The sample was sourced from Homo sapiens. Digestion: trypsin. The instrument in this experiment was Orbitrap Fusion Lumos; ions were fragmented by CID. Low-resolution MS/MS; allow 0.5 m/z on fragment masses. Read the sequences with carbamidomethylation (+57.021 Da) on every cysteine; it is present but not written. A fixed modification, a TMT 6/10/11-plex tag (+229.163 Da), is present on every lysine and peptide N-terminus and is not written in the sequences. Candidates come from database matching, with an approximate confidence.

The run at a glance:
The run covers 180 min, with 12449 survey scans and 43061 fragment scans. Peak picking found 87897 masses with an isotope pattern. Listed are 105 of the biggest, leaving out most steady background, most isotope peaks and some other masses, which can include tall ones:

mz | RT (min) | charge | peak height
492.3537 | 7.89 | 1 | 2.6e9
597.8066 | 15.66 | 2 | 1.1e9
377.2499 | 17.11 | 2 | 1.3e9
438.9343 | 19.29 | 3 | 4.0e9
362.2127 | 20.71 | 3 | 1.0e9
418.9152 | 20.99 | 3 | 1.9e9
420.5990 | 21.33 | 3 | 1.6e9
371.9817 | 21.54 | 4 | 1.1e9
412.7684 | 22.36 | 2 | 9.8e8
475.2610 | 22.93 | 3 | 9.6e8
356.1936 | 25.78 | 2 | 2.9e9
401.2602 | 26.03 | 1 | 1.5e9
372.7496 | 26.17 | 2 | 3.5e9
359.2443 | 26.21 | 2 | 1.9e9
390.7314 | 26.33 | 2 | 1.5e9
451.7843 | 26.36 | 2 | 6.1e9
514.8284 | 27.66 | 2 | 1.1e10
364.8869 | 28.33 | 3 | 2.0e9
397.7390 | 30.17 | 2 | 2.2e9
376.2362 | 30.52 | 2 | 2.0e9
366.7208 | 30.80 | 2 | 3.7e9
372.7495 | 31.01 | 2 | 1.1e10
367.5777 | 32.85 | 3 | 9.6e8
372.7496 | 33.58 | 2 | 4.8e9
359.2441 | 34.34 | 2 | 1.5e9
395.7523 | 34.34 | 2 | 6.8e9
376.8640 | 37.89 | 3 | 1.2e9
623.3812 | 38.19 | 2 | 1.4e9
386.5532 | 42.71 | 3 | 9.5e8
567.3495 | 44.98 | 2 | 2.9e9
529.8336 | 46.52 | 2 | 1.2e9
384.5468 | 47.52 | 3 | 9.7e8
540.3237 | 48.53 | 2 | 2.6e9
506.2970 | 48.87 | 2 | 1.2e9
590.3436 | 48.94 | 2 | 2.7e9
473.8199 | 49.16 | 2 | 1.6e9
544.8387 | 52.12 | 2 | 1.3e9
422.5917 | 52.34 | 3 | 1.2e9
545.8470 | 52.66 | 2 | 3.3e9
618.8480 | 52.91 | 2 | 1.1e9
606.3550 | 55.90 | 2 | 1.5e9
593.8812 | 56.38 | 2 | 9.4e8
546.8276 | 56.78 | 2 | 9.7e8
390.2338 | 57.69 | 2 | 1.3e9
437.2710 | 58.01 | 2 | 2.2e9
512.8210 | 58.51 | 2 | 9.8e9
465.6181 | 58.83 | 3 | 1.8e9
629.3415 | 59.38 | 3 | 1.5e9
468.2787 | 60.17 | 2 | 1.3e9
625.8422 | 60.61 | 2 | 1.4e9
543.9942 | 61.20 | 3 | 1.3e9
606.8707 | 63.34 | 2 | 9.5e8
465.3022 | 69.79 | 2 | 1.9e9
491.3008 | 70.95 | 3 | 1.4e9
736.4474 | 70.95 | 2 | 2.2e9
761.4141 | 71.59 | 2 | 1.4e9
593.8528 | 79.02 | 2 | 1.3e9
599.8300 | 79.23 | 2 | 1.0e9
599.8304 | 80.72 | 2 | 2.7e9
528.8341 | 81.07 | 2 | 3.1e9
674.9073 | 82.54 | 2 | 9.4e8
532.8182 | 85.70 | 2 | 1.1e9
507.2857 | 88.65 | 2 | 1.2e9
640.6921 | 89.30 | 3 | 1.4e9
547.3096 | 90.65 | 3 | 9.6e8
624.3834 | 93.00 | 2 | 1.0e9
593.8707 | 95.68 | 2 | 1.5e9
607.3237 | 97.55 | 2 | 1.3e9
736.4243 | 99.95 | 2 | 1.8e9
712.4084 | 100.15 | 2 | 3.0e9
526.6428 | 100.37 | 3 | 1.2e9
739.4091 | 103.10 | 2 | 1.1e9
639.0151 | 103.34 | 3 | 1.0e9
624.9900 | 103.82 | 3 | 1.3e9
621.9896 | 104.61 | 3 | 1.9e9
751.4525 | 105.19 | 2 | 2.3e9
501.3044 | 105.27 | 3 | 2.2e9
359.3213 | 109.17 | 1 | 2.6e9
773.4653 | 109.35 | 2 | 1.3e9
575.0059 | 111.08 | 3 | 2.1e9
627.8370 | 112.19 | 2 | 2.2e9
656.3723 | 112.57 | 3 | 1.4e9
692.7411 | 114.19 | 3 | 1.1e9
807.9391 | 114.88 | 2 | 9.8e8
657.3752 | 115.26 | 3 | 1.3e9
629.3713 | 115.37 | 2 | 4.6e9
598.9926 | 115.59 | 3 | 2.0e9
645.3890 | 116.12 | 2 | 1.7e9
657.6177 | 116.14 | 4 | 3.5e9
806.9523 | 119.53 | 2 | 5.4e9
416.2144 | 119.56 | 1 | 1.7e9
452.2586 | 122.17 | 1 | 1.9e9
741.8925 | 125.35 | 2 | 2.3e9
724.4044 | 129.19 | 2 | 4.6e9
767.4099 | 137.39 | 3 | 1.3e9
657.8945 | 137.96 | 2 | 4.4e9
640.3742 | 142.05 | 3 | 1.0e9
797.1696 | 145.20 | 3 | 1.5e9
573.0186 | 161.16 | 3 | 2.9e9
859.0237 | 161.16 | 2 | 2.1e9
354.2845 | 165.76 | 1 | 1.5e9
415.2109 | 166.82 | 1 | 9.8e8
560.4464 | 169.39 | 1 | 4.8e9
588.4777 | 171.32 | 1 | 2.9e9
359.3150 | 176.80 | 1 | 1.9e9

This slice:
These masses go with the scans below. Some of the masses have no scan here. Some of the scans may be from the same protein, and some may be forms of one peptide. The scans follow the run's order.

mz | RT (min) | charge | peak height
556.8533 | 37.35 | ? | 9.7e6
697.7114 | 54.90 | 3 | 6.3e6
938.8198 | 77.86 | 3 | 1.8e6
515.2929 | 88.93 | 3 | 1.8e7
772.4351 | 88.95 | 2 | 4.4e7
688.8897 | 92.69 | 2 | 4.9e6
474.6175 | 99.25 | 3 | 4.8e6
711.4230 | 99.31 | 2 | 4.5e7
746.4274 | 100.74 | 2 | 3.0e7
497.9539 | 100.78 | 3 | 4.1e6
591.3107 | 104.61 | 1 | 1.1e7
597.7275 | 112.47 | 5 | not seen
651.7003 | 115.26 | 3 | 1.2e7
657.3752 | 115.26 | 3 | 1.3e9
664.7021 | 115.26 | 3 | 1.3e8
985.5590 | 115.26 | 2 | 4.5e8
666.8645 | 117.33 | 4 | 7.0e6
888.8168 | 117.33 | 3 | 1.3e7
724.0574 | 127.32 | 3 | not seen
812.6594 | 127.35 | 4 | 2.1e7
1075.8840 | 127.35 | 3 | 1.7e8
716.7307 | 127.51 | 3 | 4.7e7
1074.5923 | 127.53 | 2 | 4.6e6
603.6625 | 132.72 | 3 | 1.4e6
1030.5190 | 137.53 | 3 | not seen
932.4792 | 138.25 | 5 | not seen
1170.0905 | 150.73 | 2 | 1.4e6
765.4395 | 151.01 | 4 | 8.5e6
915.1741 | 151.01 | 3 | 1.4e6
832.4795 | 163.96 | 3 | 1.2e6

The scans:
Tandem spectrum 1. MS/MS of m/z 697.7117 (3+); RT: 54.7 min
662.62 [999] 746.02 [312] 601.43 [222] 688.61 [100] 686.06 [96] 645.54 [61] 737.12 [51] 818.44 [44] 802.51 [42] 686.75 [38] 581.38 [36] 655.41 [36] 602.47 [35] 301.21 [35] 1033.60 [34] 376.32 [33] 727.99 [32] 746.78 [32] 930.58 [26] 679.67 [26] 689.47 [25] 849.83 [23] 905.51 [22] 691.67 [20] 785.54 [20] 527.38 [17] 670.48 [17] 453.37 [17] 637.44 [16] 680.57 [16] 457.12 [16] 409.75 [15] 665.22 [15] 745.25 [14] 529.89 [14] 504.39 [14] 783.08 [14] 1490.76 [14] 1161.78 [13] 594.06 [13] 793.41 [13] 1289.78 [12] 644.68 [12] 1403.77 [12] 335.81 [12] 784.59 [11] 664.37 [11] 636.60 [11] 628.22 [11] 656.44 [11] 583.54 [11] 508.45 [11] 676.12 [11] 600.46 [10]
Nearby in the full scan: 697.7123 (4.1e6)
Ions assigned: 376.32 [y(1) +K], 601.43 [y(3) +PQ], 301.21 [y(3)(2+)], 688.61 [y(4) +S], 802.51 [y(5) +N], 930.58 [y(6) +Q], 655.41 [b(4)], 818.44 [b(5) +Y], 905.51 [b(6) +S], 1033.60 [b(7) +Q], 581.38 [b(8)(2+) +Q], 645.54 [b(9)(2+) +Q], 1403.77 [b(10) +N], 1490.76 [b(11) +S], 746.02 [b(11)(2+)], 737.12 [b(11)-H2O(2+)], 602.47 [y(3) M+1], 656.44 [b(4) M+1], 689.47 [y(4) M+1]
First choice: TPVQYSQQQNSPQK - firm
Protein: Proliferation marker protein Ki-67 (MKI67, P46013)

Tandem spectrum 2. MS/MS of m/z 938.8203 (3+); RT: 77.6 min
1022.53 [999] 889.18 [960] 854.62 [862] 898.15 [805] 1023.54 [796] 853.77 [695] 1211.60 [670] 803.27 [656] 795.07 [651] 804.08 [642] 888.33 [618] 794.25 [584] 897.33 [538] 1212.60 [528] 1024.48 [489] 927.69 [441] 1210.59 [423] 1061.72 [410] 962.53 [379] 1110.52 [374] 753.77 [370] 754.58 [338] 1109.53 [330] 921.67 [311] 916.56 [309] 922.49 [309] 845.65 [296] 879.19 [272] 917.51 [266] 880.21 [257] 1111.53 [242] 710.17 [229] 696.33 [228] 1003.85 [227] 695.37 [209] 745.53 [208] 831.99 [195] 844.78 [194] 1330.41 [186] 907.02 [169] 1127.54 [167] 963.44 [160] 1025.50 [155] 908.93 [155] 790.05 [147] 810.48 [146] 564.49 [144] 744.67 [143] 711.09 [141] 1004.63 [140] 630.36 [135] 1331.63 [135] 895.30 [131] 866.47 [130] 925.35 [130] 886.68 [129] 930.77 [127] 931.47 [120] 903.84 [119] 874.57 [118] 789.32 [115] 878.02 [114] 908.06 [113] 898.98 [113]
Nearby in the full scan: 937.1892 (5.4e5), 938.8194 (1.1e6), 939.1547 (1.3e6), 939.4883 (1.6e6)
Ions assigned: 564.49 [y(3) +STK], 695.37 [y(4) +M], 810.48 [y(5) +D], 925.35 [y(6) +D], 1022.53 [y(7) +P], 1109.53 [y(8) +S], 1210.59 [y(9) +T], 710.17 [b(9)(2+)], 753.77 [b(10)(2+) +S], 803.27 [b(11)(2+) +V], 853.77 [b(12)(2+) +T], 897.33 [b(13)(2+) +S], 866.47 [b(4)-H2O], 630.36 [a(2) or b(8)(2+)], 1023.54 [y(7) M+1]
First choice: AKPESVSTCSVTSPDDMSTK - firm
Protein: Retinoic acid-induced protein 1 (RAI1, Q7Z5J4)

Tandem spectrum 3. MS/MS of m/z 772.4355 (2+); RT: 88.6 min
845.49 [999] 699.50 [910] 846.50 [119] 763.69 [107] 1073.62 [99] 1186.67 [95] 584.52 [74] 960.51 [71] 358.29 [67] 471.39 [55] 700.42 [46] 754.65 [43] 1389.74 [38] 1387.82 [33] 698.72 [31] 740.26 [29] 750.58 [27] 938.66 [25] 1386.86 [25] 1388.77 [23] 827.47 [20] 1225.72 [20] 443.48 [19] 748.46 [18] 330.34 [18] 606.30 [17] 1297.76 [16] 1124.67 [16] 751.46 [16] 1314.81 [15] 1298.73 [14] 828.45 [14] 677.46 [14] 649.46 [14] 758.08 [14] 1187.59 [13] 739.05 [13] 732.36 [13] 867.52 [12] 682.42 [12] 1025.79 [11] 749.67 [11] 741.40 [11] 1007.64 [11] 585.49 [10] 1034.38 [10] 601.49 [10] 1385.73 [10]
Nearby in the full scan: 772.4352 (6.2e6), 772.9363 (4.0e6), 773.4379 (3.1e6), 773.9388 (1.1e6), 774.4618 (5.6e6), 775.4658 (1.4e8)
Ions assigned: 845.49 [y(9)], 960.51 [y(10) +D], 1073.62 [y(11) +L], 1186.67 [y(12) +I], 358.29 [b(1) +Q], 471.39 [b(2) +I], 584.52 [b(3) +L], 699.50 [b(4) +D], 867.52 [b(6) +PA], 938.66 [b(7) +A], 1124.67 [b(9) +SV], 1225.72 [b(10) +T], 827.47 [y(9)-H2O], 763.69 [precursor-H2O(2+)], 585.49 [b(3) M+1], 700.42 [b(4) M+1], 846.50 [y(9) M+1], 1187.59 [y(12) M+1]
First choice: QILDPAASVTGSR - firm
Protein: Proliferation marker protein Ki-67 (MKI67, P46013)

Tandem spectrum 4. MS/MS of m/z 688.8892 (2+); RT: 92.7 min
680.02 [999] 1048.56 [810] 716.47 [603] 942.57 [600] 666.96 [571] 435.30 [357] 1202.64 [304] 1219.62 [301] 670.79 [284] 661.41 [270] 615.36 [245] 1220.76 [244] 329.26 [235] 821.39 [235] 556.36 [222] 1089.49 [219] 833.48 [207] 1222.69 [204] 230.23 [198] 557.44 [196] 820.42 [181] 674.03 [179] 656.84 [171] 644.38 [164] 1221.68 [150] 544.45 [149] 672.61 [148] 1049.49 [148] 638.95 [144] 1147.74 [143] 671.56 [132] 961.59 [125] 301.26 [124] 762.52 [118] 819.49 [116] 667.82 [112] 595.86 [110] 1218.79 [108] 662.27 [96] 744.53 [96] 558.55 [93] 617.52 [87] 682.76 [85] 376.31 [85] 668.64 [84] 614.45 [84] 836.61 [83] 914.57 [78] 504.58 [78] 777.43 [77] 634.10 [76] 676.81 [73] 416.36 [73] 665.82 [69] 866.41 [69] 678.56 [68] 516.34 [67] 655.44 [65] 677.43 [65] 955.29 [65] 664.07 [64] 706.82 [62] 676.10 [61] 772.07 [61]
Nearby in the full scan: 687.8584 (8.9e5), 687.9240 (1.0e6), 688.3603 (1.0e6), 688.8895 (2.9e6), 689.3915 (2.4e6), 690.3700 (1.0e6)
Ions assigned: 435.30 [y(3) +FLR], 661.41 [y(5) +PE], 762.52 [y(6) +T], 833.48 [y(7) +A], 961.59 [y(8) +Q], 1048.56 [y(9) +S], 329.26 [b(1) +V], 416.36 [b(2) +S], 544.45 [b(3) +Q], 615.36 [b(4) +A], 716.47 [b(5) +T], 942.57 [b(7) +PE], 1089.49 [b(8) +F], 1202.64 [b(9) +L], 644.38 [y(5)-NH3], 301.26 [a(1)], 516.34 [a(3)], 914.57 [a(7)], 680.02 [precursor-H2O(2+)], 662.27 [y(5) M+1], 1049.49 [y(9) M+1]
First choice: VSQATPEFLR - firm
Protein: Protein-associating with the carboxyl-terminal domain of ezrin (SCYL3, Q8IZE3)

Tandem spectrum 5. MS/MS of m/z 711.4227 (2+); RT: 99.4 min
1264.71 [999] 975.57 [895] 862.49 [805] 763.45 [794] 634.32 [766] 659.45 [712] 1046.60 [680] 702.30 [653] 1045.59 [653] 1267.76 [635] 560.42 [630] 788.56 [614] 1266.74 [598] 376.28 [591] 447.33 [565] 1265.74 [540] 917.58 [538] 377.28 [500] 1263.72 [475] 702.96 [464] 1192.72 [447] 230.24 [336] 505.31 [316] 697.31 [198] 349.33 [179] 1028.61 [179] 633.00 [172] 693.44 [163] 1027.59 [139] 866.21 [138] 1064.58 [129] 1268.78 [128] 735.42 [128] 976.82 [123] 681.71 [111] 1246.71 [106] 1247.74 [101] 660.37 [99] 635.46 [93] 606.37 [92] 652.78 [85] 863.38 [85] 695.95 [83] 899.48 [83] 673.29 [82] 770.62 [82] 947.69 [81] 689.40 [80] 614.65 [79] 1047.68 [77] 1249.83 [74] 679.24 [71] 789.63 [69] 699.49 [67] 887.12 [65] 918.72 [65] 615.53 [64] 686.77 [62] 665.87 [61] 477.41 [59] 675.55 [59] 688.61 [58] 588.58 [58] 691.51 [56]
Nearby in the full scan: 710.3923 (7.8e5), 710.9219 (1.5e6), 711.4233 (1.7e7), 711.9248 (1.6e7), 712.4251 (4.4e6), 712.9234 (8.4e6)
Ions assigned: 376.28 [y(1) +K], 447.33 [y(2) +A], 560.42 [y(3) +L], 659.45 [y(4) +V], 788.56 [y(5) +E], 917.58 [y(6) +E], 1045.59 [y(7) +Q], 505.31 [b(2) +FQ], 634.32 [b(3) +E], 763.45 [b(4) +E], 862.49 [b(5) +V], 975.57 [b(6) +L], 1046.60 [b(7) +A], 770.62 [y(5)-H2O], 899.48 [y(6)-H2O], 1027.59 [y(7)-H2O], 349.33 [a(1)], 477.41 [a(2)], 606.37 [a(3)], 735.42 [a(4)], 1028.61 [b(7)-H2O or y(7)-NH3], 702.30 [precursor-H2O(2+)], 635.46 [b(3) M+1], 660.37 [y(4) M+1], 789.63 [y(5) M+1], 863.38 [b(5) M+1], 918.72 [y(6) M+1], 1047.68 [b(7) M+1]
First choice: FQEEVLAK - firm
Protein: Activating signal cointegrator 1 complex subunit 1 (ASCC1, Q8N9N2)

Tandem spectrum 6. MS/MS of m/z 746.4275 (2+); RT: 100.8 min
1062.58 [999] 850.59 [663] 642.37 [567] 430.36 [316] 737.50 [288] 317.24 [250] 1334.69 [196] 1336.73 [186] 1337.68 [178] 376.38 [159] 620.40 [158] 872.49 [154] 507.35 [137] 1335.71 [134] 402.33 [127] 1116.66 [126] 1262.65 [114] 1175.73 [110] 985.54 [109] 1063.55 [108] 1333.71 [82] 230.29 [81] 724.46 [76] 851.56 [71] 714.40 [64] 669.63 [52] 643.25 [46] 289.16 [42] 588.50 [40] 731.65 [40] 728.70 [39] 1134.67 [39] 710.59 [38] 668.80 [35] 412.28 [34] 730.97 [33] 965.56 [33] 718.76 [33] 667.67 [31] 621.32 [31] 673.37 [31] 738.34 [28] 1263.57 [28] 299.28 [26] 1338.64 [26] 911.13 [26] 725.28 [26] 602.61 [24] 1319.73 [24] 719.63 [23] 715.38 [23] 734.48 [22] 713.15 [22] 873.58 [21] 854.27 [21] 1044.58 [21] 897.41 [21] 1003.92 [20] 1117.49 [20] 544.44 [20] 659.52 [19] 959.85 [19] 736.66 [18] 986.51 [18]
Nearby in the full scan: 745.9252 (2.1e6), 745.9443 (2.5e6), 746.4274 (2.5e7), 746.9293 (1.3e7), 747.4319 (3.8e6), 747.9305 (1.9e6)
Ions assigned: 376.38 [y(1) +K], 507.35 [y(2) +M], 620.40 [y(3) +L], 850.59 [y(5) +TE], 965.56 [y(6) +D], 1062.58 [y(7) +P], 1175.73 [y(8) +L], 588.50 [y(8)(2+)], 317.24 [b(1) +S], 430.36 [b(2) +L], 642.37 [b(4) +PD], 872.49 [b(6) +TE], 985.54 [b(7) +L], 1116.66 [b(8) +M], 1044.58 [y(7)-H2O], 412.28 [b(2)-H2O], 289.16 [a(1)], 402.33 [a(2)], 737.50 [precursor-H2O(2+)], 621.32 [y(3) M+1], 643.25 [b(4) M+1], 851.56 [y(5) M+1], 873.58 [b(6) M+1], 986.51 [b(7) M+1], 1063.55 [y(7) M+1], 1117.49 [b(8) M+1]
First choice: SLPDTELMK - firm
Protein: Proliferation marker protein Ki-67 (MKI67, P46013)

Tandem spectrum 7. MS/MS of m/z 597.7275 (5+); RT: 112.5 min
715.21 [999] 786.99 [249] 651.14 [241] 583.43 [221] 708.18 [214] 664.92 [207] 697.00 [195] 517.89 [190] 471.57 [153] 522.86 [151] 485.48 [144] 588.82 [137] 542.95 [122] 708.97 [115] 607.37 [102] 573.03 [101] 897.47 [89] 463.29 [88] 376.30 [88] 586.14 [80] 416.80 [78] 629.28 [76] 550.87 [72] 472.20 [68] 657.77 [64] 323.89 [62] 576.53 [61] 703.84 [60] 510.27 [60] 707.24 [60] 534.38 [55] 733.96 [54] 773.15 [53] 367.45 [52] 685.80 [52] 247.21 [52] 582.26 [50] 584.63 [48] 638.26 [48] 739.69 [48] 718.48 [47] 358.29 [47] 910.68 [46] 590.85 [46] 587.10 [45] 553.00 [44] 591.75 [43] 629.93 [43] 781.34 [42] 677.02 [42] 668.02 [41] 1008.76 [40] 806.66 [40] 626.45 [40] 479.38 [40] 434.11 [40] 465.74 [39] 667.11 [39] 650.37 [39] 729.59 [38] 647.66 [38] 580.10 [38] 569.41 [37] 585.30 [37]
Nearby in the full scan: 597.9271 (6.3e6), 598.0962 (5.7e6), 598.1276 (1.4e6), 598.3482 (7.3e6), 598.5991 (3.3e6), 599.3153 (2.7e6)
Ions assigned: 376.30 [y(1) +K], 485.48 [y(4)(2+) +HVK], 542.95 [y(5)(2+) +D], 910.68 [y(11)(2+)], 697.00 [y(13)(3+) +HM], 897.47 [b(6)], 517.89 [b(7)(2+) +H], 583.43 [b(8)(2+) +M], 664.92 [b(9)(2+) +Y], 786.99 [b(11)(2+) +ED], 607.37 [y(11)(3+) or y(6)(2+)]
First choice: QPLTVEHMYEDISQDHVKK - firm
Protein: Ubiquitin-like-conjugating enzyme ATG3 (ATG3, Q9NT62)

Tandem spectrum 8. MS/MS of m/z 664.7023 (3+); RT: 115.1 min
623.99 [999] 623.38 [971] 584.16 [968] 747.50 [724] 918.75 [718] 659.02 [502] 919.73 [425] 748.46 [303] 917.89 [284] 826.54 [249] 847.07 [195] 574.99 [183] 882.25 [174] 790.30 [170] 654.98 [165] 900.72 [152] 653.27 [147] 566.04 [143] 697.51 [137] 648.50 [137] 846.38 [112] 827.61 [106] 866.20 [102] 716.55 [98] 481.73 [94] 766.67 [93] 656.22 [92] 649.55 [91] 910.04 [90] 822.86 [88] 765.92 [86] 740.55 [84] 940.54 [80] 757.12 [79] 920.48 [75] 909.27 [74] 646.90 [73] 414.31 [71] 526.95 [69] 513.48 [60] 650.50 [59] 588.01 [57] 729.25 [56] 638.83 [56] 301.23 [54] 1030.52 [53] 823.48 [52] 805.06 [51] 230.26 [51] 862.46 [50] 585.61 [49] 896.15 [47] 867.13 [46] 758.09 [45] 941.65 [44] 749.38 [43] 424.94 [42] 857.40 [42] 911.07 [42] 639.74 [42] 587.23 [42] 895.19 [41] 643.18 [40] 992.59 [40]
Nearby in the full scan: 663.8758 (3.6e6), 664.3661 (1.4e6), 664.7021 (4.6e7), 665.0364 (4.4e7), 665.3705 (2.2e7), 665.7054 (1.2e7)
Ions assigned: 747.50 [y(7)], 526.95 [y(10)(2+) +PAD(na)], 584.16 [y(11)(2+) +N], 740.55 [y(14)(2+) +AIE], 790.30 [y(15)(2+) +V], 846.38 [y(16)(2+) +I], 301.23 [b(1) +A], 414.31 [b(2) +I], 513.48 [b(3) +V], 697.51 [b(5) +AI], 826.54 [b(6) +E], 940.54 [b(7) +N], 623.38 [b(10)(2+) +PAD(na)], 716.55 [b(12)(2+) +VS], 765.92 [b(13)(2+) +V], 822.86 [b(14)(2+) +I], 866.20 [b(15)(2+) +S], 574.99 [y(11)-H2O(2+)], 900.72 [b(16)-H2O(2+)], 648.50 [y(12)(2+) or y(6)], 659.02 [precursor-H2O(3+)], 748.46 [y(7) M+1], 827.61 [b(6) M+1], 941.65 [b(7) M+1]
First choice: AIVAIENPADVSVISSR with a sodium ion in place of a proton (+21.982 Da); the site is not settled - good
Protein: Small ribosomal subunit protein uS2B (RPSA2, A0A8I5KQE6) (or a close relative)

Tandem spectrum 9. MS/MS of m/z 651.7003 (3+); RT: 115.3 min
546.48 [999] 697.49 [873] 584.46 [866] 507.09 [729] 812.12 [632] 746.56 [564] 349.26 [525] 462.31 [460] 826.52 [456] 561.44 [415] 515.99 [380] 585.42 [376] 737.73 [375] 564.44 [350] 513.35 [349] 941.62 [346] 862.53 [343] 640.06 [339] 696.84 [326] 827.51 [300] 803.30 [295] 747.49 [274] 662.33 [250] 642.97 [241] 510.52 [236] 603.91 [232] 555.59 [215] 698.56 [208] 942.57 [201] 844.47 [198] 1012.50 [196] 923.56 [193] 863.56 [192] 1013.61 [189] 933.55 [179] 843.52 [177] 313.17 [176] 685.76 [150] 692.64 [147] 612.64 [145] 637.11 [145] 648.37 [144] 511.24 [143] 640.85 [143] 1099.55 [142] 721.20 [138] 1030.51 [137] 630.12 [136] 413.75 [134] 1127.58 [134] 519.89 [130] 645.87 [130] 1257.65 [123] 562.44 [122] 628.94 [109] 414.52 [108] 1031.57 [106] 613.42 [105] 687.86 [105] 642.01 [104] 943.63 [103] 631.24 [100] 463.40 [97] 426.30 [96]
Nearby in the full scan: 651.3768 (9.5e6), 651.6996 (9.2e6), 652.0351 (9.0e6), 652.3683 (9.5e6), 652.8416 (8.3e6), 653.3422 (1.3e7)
Relative to scan 8, this peptide measures about 39.01 Da lighter. The peaks in common include scan 8's b(3), b(5), b(6) and y(7). Shifted by that mass, divided by the ion's charge: scan 8's b(10)(2+) to 603.91, b(12)(2+) to 696.84, b(13)(2+) to 746.56, b(14)(2+) to 803.30, y(11)(2+) to 564.44.
Ions assigned: 349.26 [y(3) +SSR], 462.31 [y(4) +I], 561.44 [y(5) +V], 648.37 [y(6) +S], 747.49 [y(7) +V], 862.53 [y(8) +D], 933.55 [y(9) +A], 1030.51 [y(10) +P], 515.99 [y(10)(2+)], 1127.58 [y(11) +N(-nh3)], 564.44 [y(11)(2+)], 628.94 [y(12)(2+) +E], 721.20 [y(14)(2+) +AI], 513.35 [b(3) +AIV], 584.46 [b(4) +A], 697.49 [b(5) +I], 826.52 [b(6) +E], 923.56 [b(7) +N(-nh3)], 546.48 [b(9)(2+) +PA], 603.91 [b(10)(2+) +D], 696.84 [b(12)(2+) +VS], 746.56 [b(13)(2+) +V], 803.30 [b(14)(2+) +I], 844.47 [y(8)-H2O], 737.73 [b(13)-H2O(2+)], 645.87 [precursor-H2O(3+)], 463.40 [y(4) M+1], 562.44 [y(5) M+1], 585.42 [b(4) M+1], 698.56 [b(5) M+1], 827.51 [b(6) M+1], 863.56 [y(8) M+1], 1031.57 [y(10) M+1]
First choice: AIVAIEN(-nh3)PADVSVISSR - fair
Protein: Small ribosomal subunit protein uS2B (RPSA2, A0A8I5KQE6) (or a close relative), if the peptide is right

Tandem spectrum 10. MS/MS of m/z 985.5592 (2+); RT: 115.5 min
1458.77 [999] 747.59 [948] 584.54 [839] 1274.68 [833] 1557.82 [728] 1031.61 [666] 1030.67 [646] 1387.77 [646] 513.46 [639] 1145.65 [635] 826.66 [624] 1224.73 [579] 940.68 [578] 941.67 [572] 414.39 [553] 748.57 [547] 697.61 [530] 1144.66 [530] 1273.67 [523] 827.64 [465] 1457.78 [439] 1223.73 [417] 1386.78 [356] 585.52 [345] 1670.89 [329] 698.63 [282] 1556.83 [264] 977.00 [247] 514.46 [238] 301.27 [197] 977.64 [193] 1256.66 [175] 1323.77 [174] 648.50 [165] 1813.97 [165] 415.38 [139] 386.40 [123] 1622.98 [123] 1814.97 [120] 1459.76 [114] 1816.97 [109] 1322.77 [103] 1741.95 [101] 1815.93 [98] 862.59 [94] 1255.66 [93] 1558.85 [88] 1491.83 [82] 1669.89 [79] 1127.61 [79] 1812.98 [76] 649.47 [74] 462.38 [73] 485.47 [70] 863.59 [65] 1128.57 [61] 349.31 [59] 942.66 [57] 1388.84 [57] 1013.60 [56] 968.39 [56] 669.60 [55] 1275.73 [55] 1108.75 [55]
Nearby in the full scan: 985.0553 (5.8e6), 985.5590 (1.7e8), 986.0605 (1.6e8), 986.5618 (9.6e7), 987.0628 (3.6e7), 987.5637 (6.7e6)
Relative to scan 8, the neutral mass is about 21.98 Da lighter. Recurring here: that scan's b(1), b(2), b(3), b(5), b(6), b(7) and y(7).
Ions assigned: 349.31 [y(3) +SSR], 462.38 [y(4) +I], 648.50 [y(6) +SV], 747.59 [y(7) +V], 862.59 [y(8) +D], 1030.67 [y(10) +PA], 1144.66 [y(11) +N], 1273.67 [y(12) +E], 1386.78 [y(13) +I], 1457.78 [y(14) +A], 1556.83 [y(15) +V], 1669.89 [y(16) +I], 301.27 [b(1) +A], 414.39 [b(2) +I], 513.46 [b(3) +V], 584.54 [b(4) +A], 697.61 [b(5) +I], 826.66 [b(6) +E], 940.68 [b(7) +N], 1108.75 [b(9) +PA], 1223.73 [b(10) +D], 1322.77 [b(11) +V], 1013.60 [y(10)-NH3], 1127.61 [y(11)-NH3], 1255.66 [y(12)-H2O], 1256.66 [y(12)-NH3], 1491.83 [b(13)-NH3], 386.40 [a(2)], 485.47 [a(3)], 669.60 [a(5)], 415.38 [b(2) M+1], 514.46 [b(3) M+1], 585.52 [b(4) M+1], 649.47 [y(6) M+1], 698.63 [b(5) M+1], 748.57 [y(7) M+1], 863.59 [y(8) M+1], 1128.57 [y(11)-NH3 M+1]
First choice: AIVAIENPADVSVISSR - firm
Protein: Small ribosomal subunit protein uS2B (RPSA2, A0A8I5KQE6) (or a close relative)

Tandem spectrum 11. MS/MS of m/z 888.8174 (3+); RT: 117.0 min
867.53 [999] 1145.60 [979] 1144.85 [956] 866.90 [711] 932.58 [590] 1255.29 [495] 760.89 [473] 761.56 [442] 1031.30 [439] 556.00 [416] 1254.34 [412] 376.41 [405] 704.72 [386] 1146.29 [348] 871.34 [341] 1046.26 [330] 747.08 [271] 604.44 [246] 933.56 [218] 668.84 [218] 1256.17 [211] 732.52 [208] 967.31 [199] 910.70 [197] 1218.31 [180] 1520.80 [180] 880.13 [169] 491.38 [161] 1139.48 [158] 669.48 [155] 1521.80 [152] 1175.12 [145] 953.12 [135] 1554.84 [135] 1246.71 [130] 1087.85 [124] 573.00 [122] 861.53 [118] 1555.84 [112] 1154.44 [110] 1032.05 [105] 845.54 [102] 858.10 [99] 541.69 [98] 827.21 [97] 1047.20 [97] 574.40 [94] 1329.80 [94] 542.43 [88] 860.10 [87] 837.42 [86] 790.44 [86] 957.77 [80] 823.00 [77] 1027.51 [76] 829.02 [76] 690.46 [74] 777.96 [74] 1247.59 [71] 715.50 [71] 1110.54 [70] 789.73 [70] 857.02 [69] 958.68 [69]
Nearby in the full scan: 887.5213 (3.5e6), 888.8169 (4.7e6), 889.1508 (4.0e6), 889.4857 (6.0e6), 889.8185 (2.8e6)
Ions assigned: 376.41 [y(1) +K], 491.38 [y(2) +D], 604.44 [y(3) +L], 732.52 [y(4) +Q], 845.54 [y(5) +L], 932.58 [y(6) +S], 1144.85 [y(8) +PD], 573.00 [y(8)(2+)], 1554.84 [y(12)], 777.96 [y(12)(2+)], 871.34 [y(14)(2+) +GE], 1046.26 [y(17)(2+) +PRP], 1139.48 [y(18)(2+) +W], 1175.12 [y(19)(2+) +A], 574.40 [b(3) +SAW], 1110.54 [b(8)], 556.00 [b(8)(2+)], 668.84 [b(10)(2+) +PE], 704.72 [b(11)(2+) +A], 1520.80 [b(12) +L], 760.89 [b(12)(2+)], 866.90 [b(14)(2+) +PD], 967.31 [b(16)(2+) +SL], 1031.30 [b(17)(2+) +Q], 1087.85 [b(18)(2+) +L], 715.50 [y(4)-NH3], 858.10 [b(14)-H2O(2+)], 910.70 [b(15)(2+) or y(15)-H2O(2+)], 933.56 [y(6) M+1], 1521.80 [b(12) M+1], 1555.84 [y(12) M+1]
First choice: SAWPRPGEPEALPDSLQLDK - firm
Protein: Retinoic acid-induced protein 1 (RAI1, Q7Z5J4)

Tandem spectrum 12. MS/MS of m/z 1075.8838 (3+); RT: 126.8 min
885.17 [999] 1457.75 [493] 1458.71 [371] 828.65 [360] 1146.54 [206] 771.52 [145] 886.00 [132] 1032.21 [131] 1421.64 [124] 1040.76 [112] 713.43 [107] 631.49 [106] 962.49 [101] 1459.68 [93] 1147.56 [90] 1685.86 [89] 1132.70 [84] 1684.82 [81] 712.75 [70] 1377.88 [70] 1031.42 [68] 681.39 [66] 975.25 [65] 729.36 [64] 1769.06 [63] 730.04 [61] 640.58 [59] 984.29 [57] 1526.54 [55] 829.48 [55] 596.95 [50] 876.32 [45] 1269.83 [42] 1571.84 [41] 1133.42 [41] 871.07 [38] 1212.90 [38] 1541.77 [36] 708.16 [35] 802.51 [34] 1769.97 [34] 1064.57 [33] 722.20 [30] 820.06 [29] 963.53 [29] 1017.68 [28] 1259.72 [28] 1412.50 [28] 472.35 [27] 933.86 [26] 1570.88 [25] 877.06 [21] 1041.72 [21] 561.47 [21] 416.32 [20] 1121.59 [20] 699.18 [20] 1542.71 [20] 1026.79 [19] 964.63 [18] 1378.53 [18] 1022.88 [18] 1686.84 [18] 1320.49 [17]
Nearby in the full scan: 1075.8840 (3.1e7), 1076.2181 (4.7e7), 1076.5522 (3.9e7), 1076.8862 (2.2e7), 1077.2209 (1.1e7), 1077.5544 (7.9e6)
Ions assigned: 472.35 [y(4)], 802.51 [y(7) +NTD], 962.49 [y(8) +C], 1146.54 [y(10) +AL], 1259.72 [y(11) +I], 1457.75 [y(13) +PT], 729.36 [y(13)(2+)], 1570.88 [y(14) +L], 1684.82 [y(15) +N], 1017.68 [y(18)(2+) +SYV], 416.32 [b(2) +AD], 681.39 [b(4) +HQ], 1121.59 [b(8)], 561.47 [b(8)(2+)], 596.95 [b(9)(2+) +A], 640.58 [b(10)(2+) +S], 1541.77 [b(12) +YV], 771.52 [b(12)(2+)], 828.65 [b(13)(2+) +N], 1769.06 [b(14) +L], 885.17 [b(14)(2+)], 984.29 [b(16)(2+) +PT], 1040.76 [b(17)(2+) +I], 1132.70 [b(19)(2+) +AL], 1212.90 [b(20)(2+) +C], 1269.83 [b(21)(2+) +N], 1377.88 [b(23)(2+) +TD], 1421.64 [b(24)(2+) +S], 1526.54 [b(26)(2+) +PL], 631.49 [b(10)-H2O(2+)], 963.53 [y(8) M+1], 1147.56 [y(10) M+1], 1458.71 [y(13) M+1], 1542.71 [b(12) M+1], 1685.86 [y(15) M+1], 1769.97 [b(14) M+1]
First choice: ADHQPLTEASYVNLPTIALCNTDSPLR - firm
Protein: Small ribosomal subunit protein uS2B (RPSA2, A0A8I5KQE6) (or a close relative)

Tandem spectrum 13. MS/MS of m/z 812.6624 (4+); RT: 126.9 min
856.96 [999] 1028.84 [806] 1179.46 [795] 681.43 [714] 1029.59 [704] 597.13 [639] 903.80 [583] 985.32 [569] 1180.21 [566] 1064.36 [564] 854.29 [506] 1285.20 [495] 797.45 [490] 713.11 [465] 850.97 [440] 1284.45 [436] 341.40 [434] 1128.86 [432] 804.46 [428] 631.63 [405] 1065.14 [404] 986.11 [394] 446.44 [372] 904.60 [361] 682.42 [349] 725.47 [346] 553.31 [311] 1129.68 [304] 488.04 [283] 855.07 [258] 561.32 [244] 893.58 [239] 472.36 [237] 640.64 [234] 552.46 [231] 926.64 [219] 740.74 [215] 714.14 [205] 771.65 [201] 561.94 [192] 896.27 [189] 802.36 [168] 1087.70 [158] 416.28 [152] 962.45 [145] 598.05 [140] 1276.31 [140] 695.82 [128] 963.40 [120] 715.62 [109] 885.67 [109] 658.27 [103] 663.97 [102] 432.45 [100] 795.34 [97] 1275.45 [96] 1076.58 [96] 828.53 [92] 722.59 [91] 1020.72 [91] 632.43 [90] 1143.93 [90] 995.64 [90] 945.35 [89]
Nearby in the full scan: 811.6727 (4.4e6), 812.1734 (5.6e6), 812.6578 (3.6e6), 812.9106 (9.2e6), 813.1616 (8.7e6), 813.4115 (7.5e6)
Ions assigned: no ion series assigned
First choice: no reliable match

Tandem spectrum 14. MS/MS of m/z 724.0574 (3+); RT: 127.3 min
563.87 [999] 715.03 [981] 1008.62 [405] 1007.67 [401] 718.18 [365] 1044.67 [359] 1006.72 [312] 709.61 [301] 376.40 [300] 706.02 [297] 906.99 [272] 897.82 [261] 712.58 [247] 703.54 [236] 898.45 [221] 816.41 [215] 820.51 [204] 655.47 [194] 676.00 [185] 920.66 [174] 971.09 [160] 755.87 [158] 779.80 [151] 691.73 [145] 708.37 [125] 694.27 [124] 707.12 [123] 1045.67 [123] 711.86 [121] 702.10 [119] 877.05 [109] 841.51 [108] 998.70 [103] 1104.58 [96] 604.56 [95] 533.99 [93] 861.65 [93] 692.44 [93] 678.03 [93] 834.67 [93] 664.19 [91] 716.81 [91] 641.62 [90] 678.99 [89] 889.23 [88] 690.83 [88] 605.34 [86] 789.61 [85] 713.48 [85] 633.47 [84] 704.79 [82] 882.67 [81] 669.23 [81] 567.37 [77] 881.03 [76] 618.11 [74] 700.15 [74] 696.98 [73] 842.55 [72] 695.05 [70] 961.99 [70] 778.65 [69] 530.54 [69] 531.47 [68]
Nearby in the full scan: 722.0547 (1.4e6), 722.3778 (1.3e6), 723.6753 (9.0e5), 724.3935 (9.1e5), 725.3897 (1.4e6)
Ions assigned: 376.40 [y(1) +K], 861.65 [y(5)], 563.87 [y(8)(2+) +GGE(na)], 678.03 [y(10)(2+) +LD], 820.51 [y(13)(2+) +ATI], 877.05 [y(14)(2+) +L], 920.66 [y(15)(2+) +S], 703.54 [b(5)], 816.41 [b(6) +I], 1044.67 [b(8) +LD], 655.47 [b(11)(2+) +GGE(na)], 889.23 [b(15)-H2O(2+)], 718.18 [precursor-H2O(3+)], 1045.67 [b(8) M+1]
First choice: TSLATILDGGEENLEK, carrying a sodium ion in place of a proton (+21.982 Da) at an undetermined site - good
Protein: Negative elongation factor C/D (NELFCD, Q8IXH7)

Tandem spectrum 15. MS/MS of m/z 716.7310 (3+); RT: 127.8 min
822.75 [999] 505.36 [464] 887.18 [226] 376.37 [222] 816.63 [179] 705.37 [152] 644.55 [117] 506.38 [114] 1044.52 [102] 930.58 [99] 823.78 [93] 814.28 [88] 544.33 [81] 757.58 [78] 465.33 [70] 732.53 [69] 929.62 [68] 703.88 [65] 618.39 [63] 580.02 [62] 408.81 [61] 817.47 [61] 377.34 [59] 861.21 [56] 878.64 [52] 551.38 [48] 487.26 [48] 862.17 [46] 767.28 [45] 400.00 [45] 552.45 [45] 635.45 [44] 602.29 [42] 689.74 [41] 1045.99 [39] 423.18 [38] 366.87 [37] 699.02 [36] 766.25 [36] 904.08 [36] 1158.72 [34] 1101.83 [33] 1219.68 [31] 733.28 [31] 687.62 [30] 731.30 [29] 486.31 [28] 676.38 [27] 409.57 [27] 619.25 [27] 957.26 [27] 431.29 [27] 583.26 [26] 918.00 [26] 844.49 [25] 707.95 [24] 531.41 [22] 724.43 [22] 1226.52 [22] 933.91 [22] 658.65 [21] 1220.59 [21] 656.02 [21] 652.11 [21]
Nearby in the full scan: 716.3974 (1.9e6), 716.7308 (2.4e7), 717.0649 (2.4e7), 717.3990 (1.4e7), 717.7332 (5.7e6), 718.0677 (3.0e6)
Against scan 14, this peptide measures about 21.98 Da lighter. Recurring here: that scan's b(6), b(8) and y(1). Shifted by that mass, divided by the ion's charge: scan 14's b(11)(2+) to 644.55.
Ions assigned: 376.37 [y(1) +K], 505.36 [y(2) +E], 618.39 [y(3) +L], 732.53 [y(4) +N], 1219.68 [y(9)], 531.41 [b(3) +TSL], 816.63 [b(6) +ATI], 929.62 [b(7) +L], 1044.52 [b(8) +D], 1158.72 [b(10) +GG], 644.55 [b(11)(2+) +E], 822.75 [b(14)(2+) +ENL], 887.18 [b(15)(2+) +E], 377.34 [y(1) M+1], 506.38 [y(2) M+1], 619.25 [y(3) M+1], 817.47 [b(6) M+1], 1220.59 [y(9) M+1]
First choice: TSLATILDGGEENLEK - firm
Protein: Negative elongation factor C/D (NELFCD, Q8IXH7)

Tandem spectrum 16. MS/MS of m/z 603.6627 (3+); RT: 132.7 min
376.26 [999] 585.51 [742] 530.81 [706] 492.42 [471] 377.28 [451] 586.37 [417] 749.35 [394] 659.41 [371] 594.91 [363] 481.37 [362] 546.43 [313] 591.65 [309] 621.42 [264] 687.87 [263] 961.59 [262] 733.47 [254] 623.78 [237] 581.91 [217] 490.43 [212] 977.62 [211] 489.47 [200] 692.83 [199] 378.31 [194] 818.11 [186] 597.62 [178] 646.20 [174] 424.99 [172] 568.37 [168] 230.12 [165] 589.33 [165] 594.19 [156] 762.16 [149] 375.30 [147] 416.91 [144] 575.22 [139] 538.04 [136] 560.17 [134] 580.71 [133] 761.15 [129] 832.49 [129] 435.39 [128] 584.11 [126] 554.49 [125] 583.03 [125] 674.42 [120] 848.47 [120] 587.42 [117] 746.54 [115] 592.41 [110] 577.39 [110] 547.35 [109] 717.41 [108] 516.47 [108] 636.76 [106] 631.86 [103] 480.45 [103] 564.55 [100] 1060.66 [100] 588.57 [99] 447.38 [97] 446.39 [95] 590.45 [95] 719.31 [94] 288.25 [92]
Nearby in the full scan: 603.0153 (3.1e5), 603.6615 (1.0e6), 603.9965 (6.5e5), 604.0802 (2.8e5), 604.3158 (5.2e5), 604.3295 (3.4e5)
Ions assigned: 288.25 [y(2) +LR], 435.39 [y(3) +F], 492.42 [y(4) +G], 621.42 [y(5) +E], 749.35 [y(6) +Q], 375.30 [y(6)(2+)], 848.47 [y(7) +V], 424.99 [y(7)(2+)], 977.62 [y(8) +E], 489.47 [y(8)(2+)], 490.43 [b(2) +FL], 733.47 [b(4) +NE], 832.49 [b(5) +V], 961.59 [b(6) +E], 481.37 [b(6)(2+)], 1060.66 [b(7) +V], 530.81 [b(7)(2+)], 594.91 [b(8)(2+) +Q], 659.41 [b(9)(2+) +E], 687.87 [b(10)(2+) +G], 818.11 [b(12)(2+) +FL]
First choice: FLNEVEVQEGFLR - firm
Protein: Activating signal cointegrator 1 complex subunit 1 (ASCC1, Q8N9N2)

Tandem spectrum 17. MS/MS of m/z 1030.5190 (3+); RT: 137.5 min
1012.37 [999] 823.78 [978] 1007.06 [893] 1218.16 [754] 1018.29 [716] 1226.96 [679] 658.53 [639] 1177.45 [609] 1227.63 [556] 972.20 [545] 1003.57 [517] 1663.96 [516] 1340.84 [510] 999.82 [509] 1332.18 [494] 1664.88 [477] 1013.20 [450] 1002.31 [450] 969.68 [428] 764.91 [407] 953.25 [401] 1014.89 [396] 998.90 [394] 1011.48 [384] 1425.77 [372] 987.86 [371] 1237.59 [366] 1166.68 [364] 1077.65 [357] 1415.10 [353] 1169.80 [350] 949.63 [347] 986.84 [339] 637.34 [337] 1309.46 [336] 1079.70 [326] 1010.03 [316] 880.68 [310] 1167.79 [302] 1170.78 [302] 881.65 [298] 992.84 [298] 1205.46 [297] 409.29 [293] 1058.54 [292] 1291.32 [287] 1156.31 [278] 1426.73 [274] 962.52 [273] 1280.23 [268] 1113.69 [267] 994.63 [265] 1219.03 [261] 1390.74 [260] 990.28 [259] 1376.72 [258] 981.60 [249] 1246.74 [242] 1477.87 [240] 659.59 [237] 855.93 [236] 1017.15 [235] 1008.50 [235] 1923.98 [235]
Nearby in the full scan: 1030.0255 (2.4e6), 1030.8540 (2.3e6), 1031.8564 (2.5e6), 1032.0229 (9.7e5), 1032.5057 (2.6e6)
Ions assigned: 409.29 [y(3) +FSR], 637.34 [y(5) +EV], 1166.68 [y(9)], 1237.59 [y(10) +A], 1425.77 [y(12) +ST], 658.53 [b(4)], 949.63 [b(7) +AGY], 1077.65 [b(8) +Q], 1376.72 [b(11) +GEI], 1477.87 [b(12) +T], 1663.96 [b(14) +SV], 1226.96 [b(21)(2+)], 1291.32 [b(22)(2+) +E], 1340.84 [b(23)(2+) +V], 1246.74 [b(10)-NH3], 823.78 [b(14)-H2O(2+)], 953.25 [b(17)-H2O(2+)], 659.59 [b(4) M+1], 1167.79 [y(9) M+1], 1426.73 [y(12) M+1], 1664.88 [b(14) M+1]
First choice: LISDAGYQGEITSVSTACQQLEVFSR via the M+1 peak - good
Protein: Negative elongation factor C/D (NELFCD, Q8IXH7)

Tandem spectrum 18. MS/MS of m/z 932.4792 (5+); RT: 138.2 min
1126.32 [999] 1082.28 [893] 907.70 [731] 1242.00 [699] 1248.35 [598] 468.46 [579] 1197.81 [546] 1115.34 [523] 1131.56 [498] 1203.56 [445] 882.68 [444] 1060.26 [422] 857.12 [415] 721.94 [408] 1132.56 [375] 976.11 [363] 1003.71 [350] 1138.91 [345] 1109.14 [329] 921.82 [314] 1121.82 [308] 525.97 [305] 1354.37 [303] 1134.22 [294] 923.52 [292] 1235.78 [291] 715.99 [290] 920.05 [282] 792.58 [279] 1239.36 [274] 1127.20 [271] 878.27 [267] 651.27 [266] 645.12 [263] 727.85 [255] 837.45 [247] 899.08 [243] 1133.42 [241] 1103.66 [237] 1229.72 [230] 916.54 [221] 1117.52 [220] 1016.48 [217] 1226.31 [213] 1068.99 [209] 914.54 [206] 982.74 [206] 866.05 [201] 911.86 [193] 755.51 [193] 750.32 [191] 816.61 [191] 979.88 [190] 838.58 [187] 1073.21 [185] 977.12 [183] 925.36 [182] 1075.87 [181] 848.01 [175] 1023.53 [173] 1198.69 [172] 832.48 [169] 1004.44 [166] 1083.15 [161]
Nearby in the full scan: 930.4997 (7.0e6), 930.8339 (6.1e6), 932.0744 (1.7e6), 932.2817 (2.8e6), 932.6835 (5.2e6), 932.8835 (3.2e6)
Ions assigned: 468.46 [y(4)(2+)], 525.97 [y(5)(2+) +D], 857.12 [y(11)(2+)], 907.70 [y(12)(2+) +T], 976.11 [y(13)(2+) +H], 1082.28 [y(15)(2+) +PD], 755.51 [y(16)(3+) +T], 1115.34 [y(23)(3+)], 1138.91 [y(24)(3+) +A], 1016.48 [b(7)], 1131.56 [b(8) +D], 1003.71 [b(14)(2+)], 1060.26 [b(15)(2+) +L], 1197.81 [b(17)(2+) +FQ], 1248.35 [b(18)(2+) +T], 1354.37 [b(20)(2+) +PD], 982.74 [b(22)(3+) +HT], 1203.56 [b(28)(3+)], 1239.36 [b(18)-H2O(2+)]
First choice: EEAQSLEDLAGFKELFQTPDHTEESTTDDKTTK via the M+1 peak - fair; alternatively EEAQSLEDLAGFKELFQ(deam)TPDHTEESTTDDKTTK - speculative
Protein: Proliferation marker protein Ki-67 (MKI67, P46013)

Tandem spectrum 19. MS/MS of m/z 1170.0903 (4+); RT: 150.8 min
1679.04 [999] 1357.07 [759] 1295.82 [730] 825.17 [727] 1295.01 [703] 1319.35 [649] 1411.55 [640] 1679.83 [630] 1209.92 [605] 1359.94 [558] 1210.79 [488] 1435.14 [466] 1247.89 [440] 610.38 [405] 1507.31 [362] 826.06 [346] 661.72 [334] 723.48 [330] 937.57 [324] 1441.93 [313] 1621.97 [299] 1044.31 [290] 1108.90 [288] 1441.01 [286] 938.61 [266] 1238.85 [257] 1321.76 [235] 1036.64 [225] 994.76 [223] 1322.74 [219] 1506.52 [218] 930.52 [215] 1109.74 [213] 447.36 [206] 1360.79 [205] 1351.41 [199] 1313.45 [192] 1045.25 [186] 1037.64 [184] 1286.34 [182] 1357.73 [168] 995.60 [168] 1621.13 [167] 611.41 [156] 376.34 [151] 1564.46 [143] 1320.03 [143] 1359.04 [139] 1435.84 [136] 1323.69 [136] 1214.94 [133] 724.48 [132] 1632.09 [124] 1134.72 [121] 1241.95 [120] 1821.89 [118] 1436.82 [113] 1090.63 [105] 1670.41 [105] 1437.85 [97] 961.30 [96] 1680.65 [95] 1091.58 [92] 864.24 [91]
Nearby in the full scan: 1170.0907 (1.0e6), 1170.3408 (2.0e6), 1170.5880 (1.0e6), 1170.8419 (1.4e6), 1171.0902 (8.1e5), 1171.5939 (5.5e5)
Ions assigned: 376.34 [y(1) +K], 447.36 [y(2) +A], 610.38 [y(3) +Y], 723.48 [y(4) +L], 937.57 [y(6) +DV], 1036.64 [y(7) +V], 1321.76 [y(10) +PGM], 661.72 [y(10)(2+)], 1295.82 [y(21)(2+)], 930.52 [b(13)(2+)], 1209.92 [b(18)(2+)], 1238.85 [b(19)(2+) +G], 1295.01 [b(20)(2+) +I], 1359.94 [b(21)(2+) +E], 1621.13 [b(25)(2+)], 1679.04 [b(26)(2+) +D], 1286.34 [b(20)-H2O(2+)], 611.41 [y(3) M+1], 724.48 [y(4) M+1], 1037.64 [y(7) M+1], 1322.74 [y(10) M+1]
First choice: EEFIN(deam)DISGGKPLEVEMAGIEYMNDDPGMVDVLYAK - tentative; alternatively EEFINDISGGKPLEVEMAGIEYMNDDPGMVDVLYAK via the M+1 peak - speculative
Protein: Activating signal cointegrator 1 complex subunit 1 (ASCC1, Q8N9N2)

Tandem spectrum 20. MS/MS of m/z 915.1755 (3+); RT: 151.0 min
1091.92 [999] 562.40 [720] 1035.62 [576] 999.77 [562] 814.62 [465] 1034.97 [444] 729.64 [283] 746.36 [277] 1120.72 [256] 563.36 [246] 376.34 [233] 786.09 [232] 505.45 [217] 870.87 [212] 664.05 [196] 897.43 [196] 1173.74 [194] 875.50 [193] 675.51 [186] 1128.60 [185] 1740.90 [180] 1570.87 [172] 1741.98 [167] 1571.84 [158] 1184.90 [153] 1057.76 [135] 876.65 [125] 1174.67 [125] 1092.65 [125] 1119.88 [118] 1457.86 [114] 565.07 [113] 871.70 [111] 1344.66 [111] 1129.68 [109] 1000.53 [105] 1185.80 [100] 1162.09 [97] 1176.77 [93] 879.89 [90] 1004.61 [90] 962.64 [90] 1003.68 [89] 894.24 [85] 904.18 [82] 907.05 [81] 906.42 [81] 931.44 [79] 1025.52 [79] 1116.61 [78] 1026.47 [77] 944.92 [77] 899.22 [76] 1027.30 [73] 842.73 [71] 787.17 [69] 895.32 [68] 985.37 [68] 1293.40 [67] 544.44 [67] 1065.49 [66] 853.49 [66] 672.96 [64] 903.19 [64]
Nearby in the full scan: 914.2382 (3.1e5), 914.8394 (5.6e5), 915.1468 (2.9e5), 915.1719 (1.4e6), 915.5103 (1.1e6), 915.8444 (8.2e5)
Ions assigned: 376.34 [y(1) +K], 505.45 [y(2) +E], 562.40 [y(3) +G], 675.51 [y(4) +I], 746.36 [y(5) +A], 875.50 [y(6) +E], 1003.68 [y(7) +Q], 1116.61 [y(8) +L], 1173.74 [y(9) +G], 1128.60 [b(9)], 565.07 [b(9)(2+)], 1344.66 [b(11) +SE], 672.96 [b(11)(2+)], 1457.86 [b(12) +I], 729.64 [b(12)(2+)], 1570.87 [b(13) +L], 786.09 [b(13)(2+)], 814.62 [b(14)(2+) +G], 1740.90 [b(15) +L], 870.87 [b(15)(2+)], 999.77 [b(17)(2+) +QE], 1034.97 [b(18)(2+) +A], 1091.92 [b(19)(2+) +I], 1184.90 [b(21)(2+) +GE], 664.05 [b(11)-H2O(2+)], 563.36 [y(3) M+1], 876.65 [y(6) M+1], 1129.68 [b(9) M+1], 1174.67 [y(9) M+1], 1571.84 [b(13) M+1], 1741.98 [b(15) M+1]
First choice: SALAQEDLASEILGLQEAIGEK - firm
Protein: Retinoic acid-induced protein 1 (RAI1, Q7Z5J4)

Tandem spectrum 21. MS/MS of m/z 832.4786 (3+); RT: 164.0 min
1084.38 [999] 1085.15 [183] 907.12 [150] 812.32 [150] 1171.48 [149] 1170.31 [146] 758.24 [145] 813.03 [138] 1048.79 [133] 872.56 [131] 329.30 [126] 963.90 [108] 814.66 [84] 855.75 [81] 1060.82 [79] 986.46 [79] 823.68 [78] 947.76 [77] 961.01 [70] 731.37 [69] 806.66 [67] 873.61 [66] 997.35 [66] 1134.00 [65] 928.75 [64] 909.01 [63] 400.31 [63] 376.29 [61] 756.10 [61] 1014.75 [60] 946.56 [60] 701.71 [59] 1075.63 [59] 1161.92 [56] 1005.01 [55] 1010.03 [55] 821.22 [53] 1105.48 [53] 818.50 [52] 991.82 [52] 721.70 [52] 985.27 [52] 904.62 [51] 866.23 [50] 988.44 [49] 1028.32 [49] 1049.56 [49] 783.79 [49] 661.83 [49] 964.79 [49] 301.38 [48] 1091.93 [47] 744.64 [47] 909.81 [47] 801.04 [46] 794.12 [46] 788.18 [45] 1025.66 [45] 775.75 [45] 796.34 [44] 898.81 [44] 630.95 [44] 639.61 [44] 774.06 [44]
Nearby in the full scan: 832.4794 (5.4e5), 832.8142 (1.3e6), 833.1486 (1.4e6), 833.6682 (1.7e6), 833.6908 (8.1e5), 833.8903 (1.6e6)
Ions assigned: 400.31 [y(4)], 904.62 [y(6) +FK], 756.10 [y(11)(2+)], 812.32 [y(12)(2+) +L], 1084.38 [y(17)(2+)], 329.30 [b(1) +V], 872.56 [b(6)], 1048.79 [b(14)(2+)], 873.61 [b(6) M+1]
First choice: VPAFLDLFMQSLFKPGAR - good
Protein: Negative elongation factor C/D (NELFCD, Q8IXH7)

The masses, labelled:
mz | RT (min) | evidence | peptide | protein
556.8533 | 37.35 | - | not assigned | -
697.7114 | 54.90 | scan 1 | TPVQYSQQQNSPQK | MKI67
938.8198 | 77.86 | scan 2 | AKPESVSTCSVTSPDDMSTK | RAI1
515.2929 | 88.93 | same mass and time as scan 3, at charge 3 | QILDPAASVTGSR | MKI67
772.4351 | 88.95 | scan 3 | QILDPAASVTGSR | MKI67
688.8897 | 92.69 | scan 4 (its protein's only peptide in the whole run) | VSQATPEFLR | SCYL3 (rests on one peptide)
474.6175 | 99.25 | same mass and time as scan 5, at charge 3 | FQEEVLAK | ASCC1
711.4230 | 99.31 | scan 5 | FQEEVLAK | ASCC1
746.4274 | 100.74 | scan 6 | SLPDTELMK | MKI67
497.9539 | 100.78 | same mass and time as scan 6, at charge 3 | SLPDTELMK | MKI67
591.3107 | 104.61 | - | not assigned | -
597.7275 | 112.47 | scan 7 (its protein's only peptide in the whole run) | QPLTVEHMYEDISQDHVKK | ATG3 (rests on one peptide)
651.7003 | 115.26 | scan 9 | AIVAIEN(-nh3)PADVSVISSR (uncertain) | RPSA2 (or a close relative), if the peptide is right
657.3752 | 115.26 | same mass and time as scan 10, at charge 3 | AIVAIENPADVSVISSR | RPSA2 (or a close relative)
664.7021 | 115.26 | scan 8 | AIVAIENPADVSVISSR plus a sodium ion in place of a proton (+21.982 Da), site not determined | RPSA2 (or a close relative)
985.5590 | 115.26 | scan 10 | AIVAIENPADVSVISSR | RPSA2 (or a close relative)
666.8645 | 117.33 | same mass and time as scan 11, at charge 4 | SAWPRPGEPEALPDSLQLDK | RAI1
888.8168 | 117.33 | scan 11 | SAWPRPGEPEALPDSLQLDK | RAI1
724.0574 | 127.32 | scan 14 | TSLATILDGGEENLEK with a sodium ion in place of a proton (+21.982 Da); the site is not settled | NELFCD
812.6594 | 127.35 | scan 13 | not assigned | -
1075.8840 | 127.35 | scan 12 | ADHQPLTEASYVNLPTIALCNTDSPLR | RPSA2 (or a close relative)
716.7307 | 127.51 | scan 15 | TSLATILDGGEENLEK | NELFCD
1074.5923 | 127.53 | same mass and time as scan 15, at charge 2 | TSLATILDGGEENLEK | NELFCD
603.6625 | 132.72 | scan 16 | FLNEVEVQEGFLR | ASCC1
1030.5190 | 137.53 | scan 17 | LISDAGYQGEITSVSTACQQLEVFSR via the M+1 peak | NELFCD
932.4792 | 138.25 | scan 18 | EEAQSLEDLAGFKELFQTPDHTEESTTDDKTTK via the M+1 peak (uncertain) | MKI67
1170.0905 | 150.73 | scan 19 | EEFIN(deam)DISGGKPLEVEMAGIEYMNDDPGMVDVLYAK (uncertain) | ASCC1
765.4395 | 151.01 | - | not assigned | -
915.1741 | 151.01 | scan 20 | SALAQEDLASEILGLQEAIGEK | RAI1
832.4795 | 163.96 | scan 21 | VPAFLDLFMQSLFKPGAR | NELFCD

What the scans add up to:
- Scans 1, 3, 6 and 18: 4 peptides of Proliferation marker protein Ki-67 (MKI67, P46013). These scans cover residues 347-360, 969-977, 2068-2100 and 2531-2543 of its 3256 residues.
- Scans 2, 11 and 20: 3 peptides of Retinoic acid-induced protein 1 (RAI1, Q7Z5J4). These scans cover residues 548-567, 600-621 and 656-675 of its 1906 residues.
- Scans 5, 16 and 19: 3 peptides of Activating signal cointegrator 1 complex subunit 1 (ASCC1, Q8N9N2). These scans cover residues 168-188 and 233-268 of its 400 residues.
- Scans 8, 10 and 12: 2 peptides of Small ribosomal subunit protein uS2B (RPSA2, A0A8I5KQE6). These scans cover residues 64-80 and 129-155 of its 295 residues. Each could also come from a close relative. Scan 9 may belong here too.
- Scans 14, 15, 17 and 21: 3 peptides of Negative elongation factor C/D (NELFCD, Q8IXH7). These scans cover residues 178-203, 207-222 and 330-347 of its 590 residues.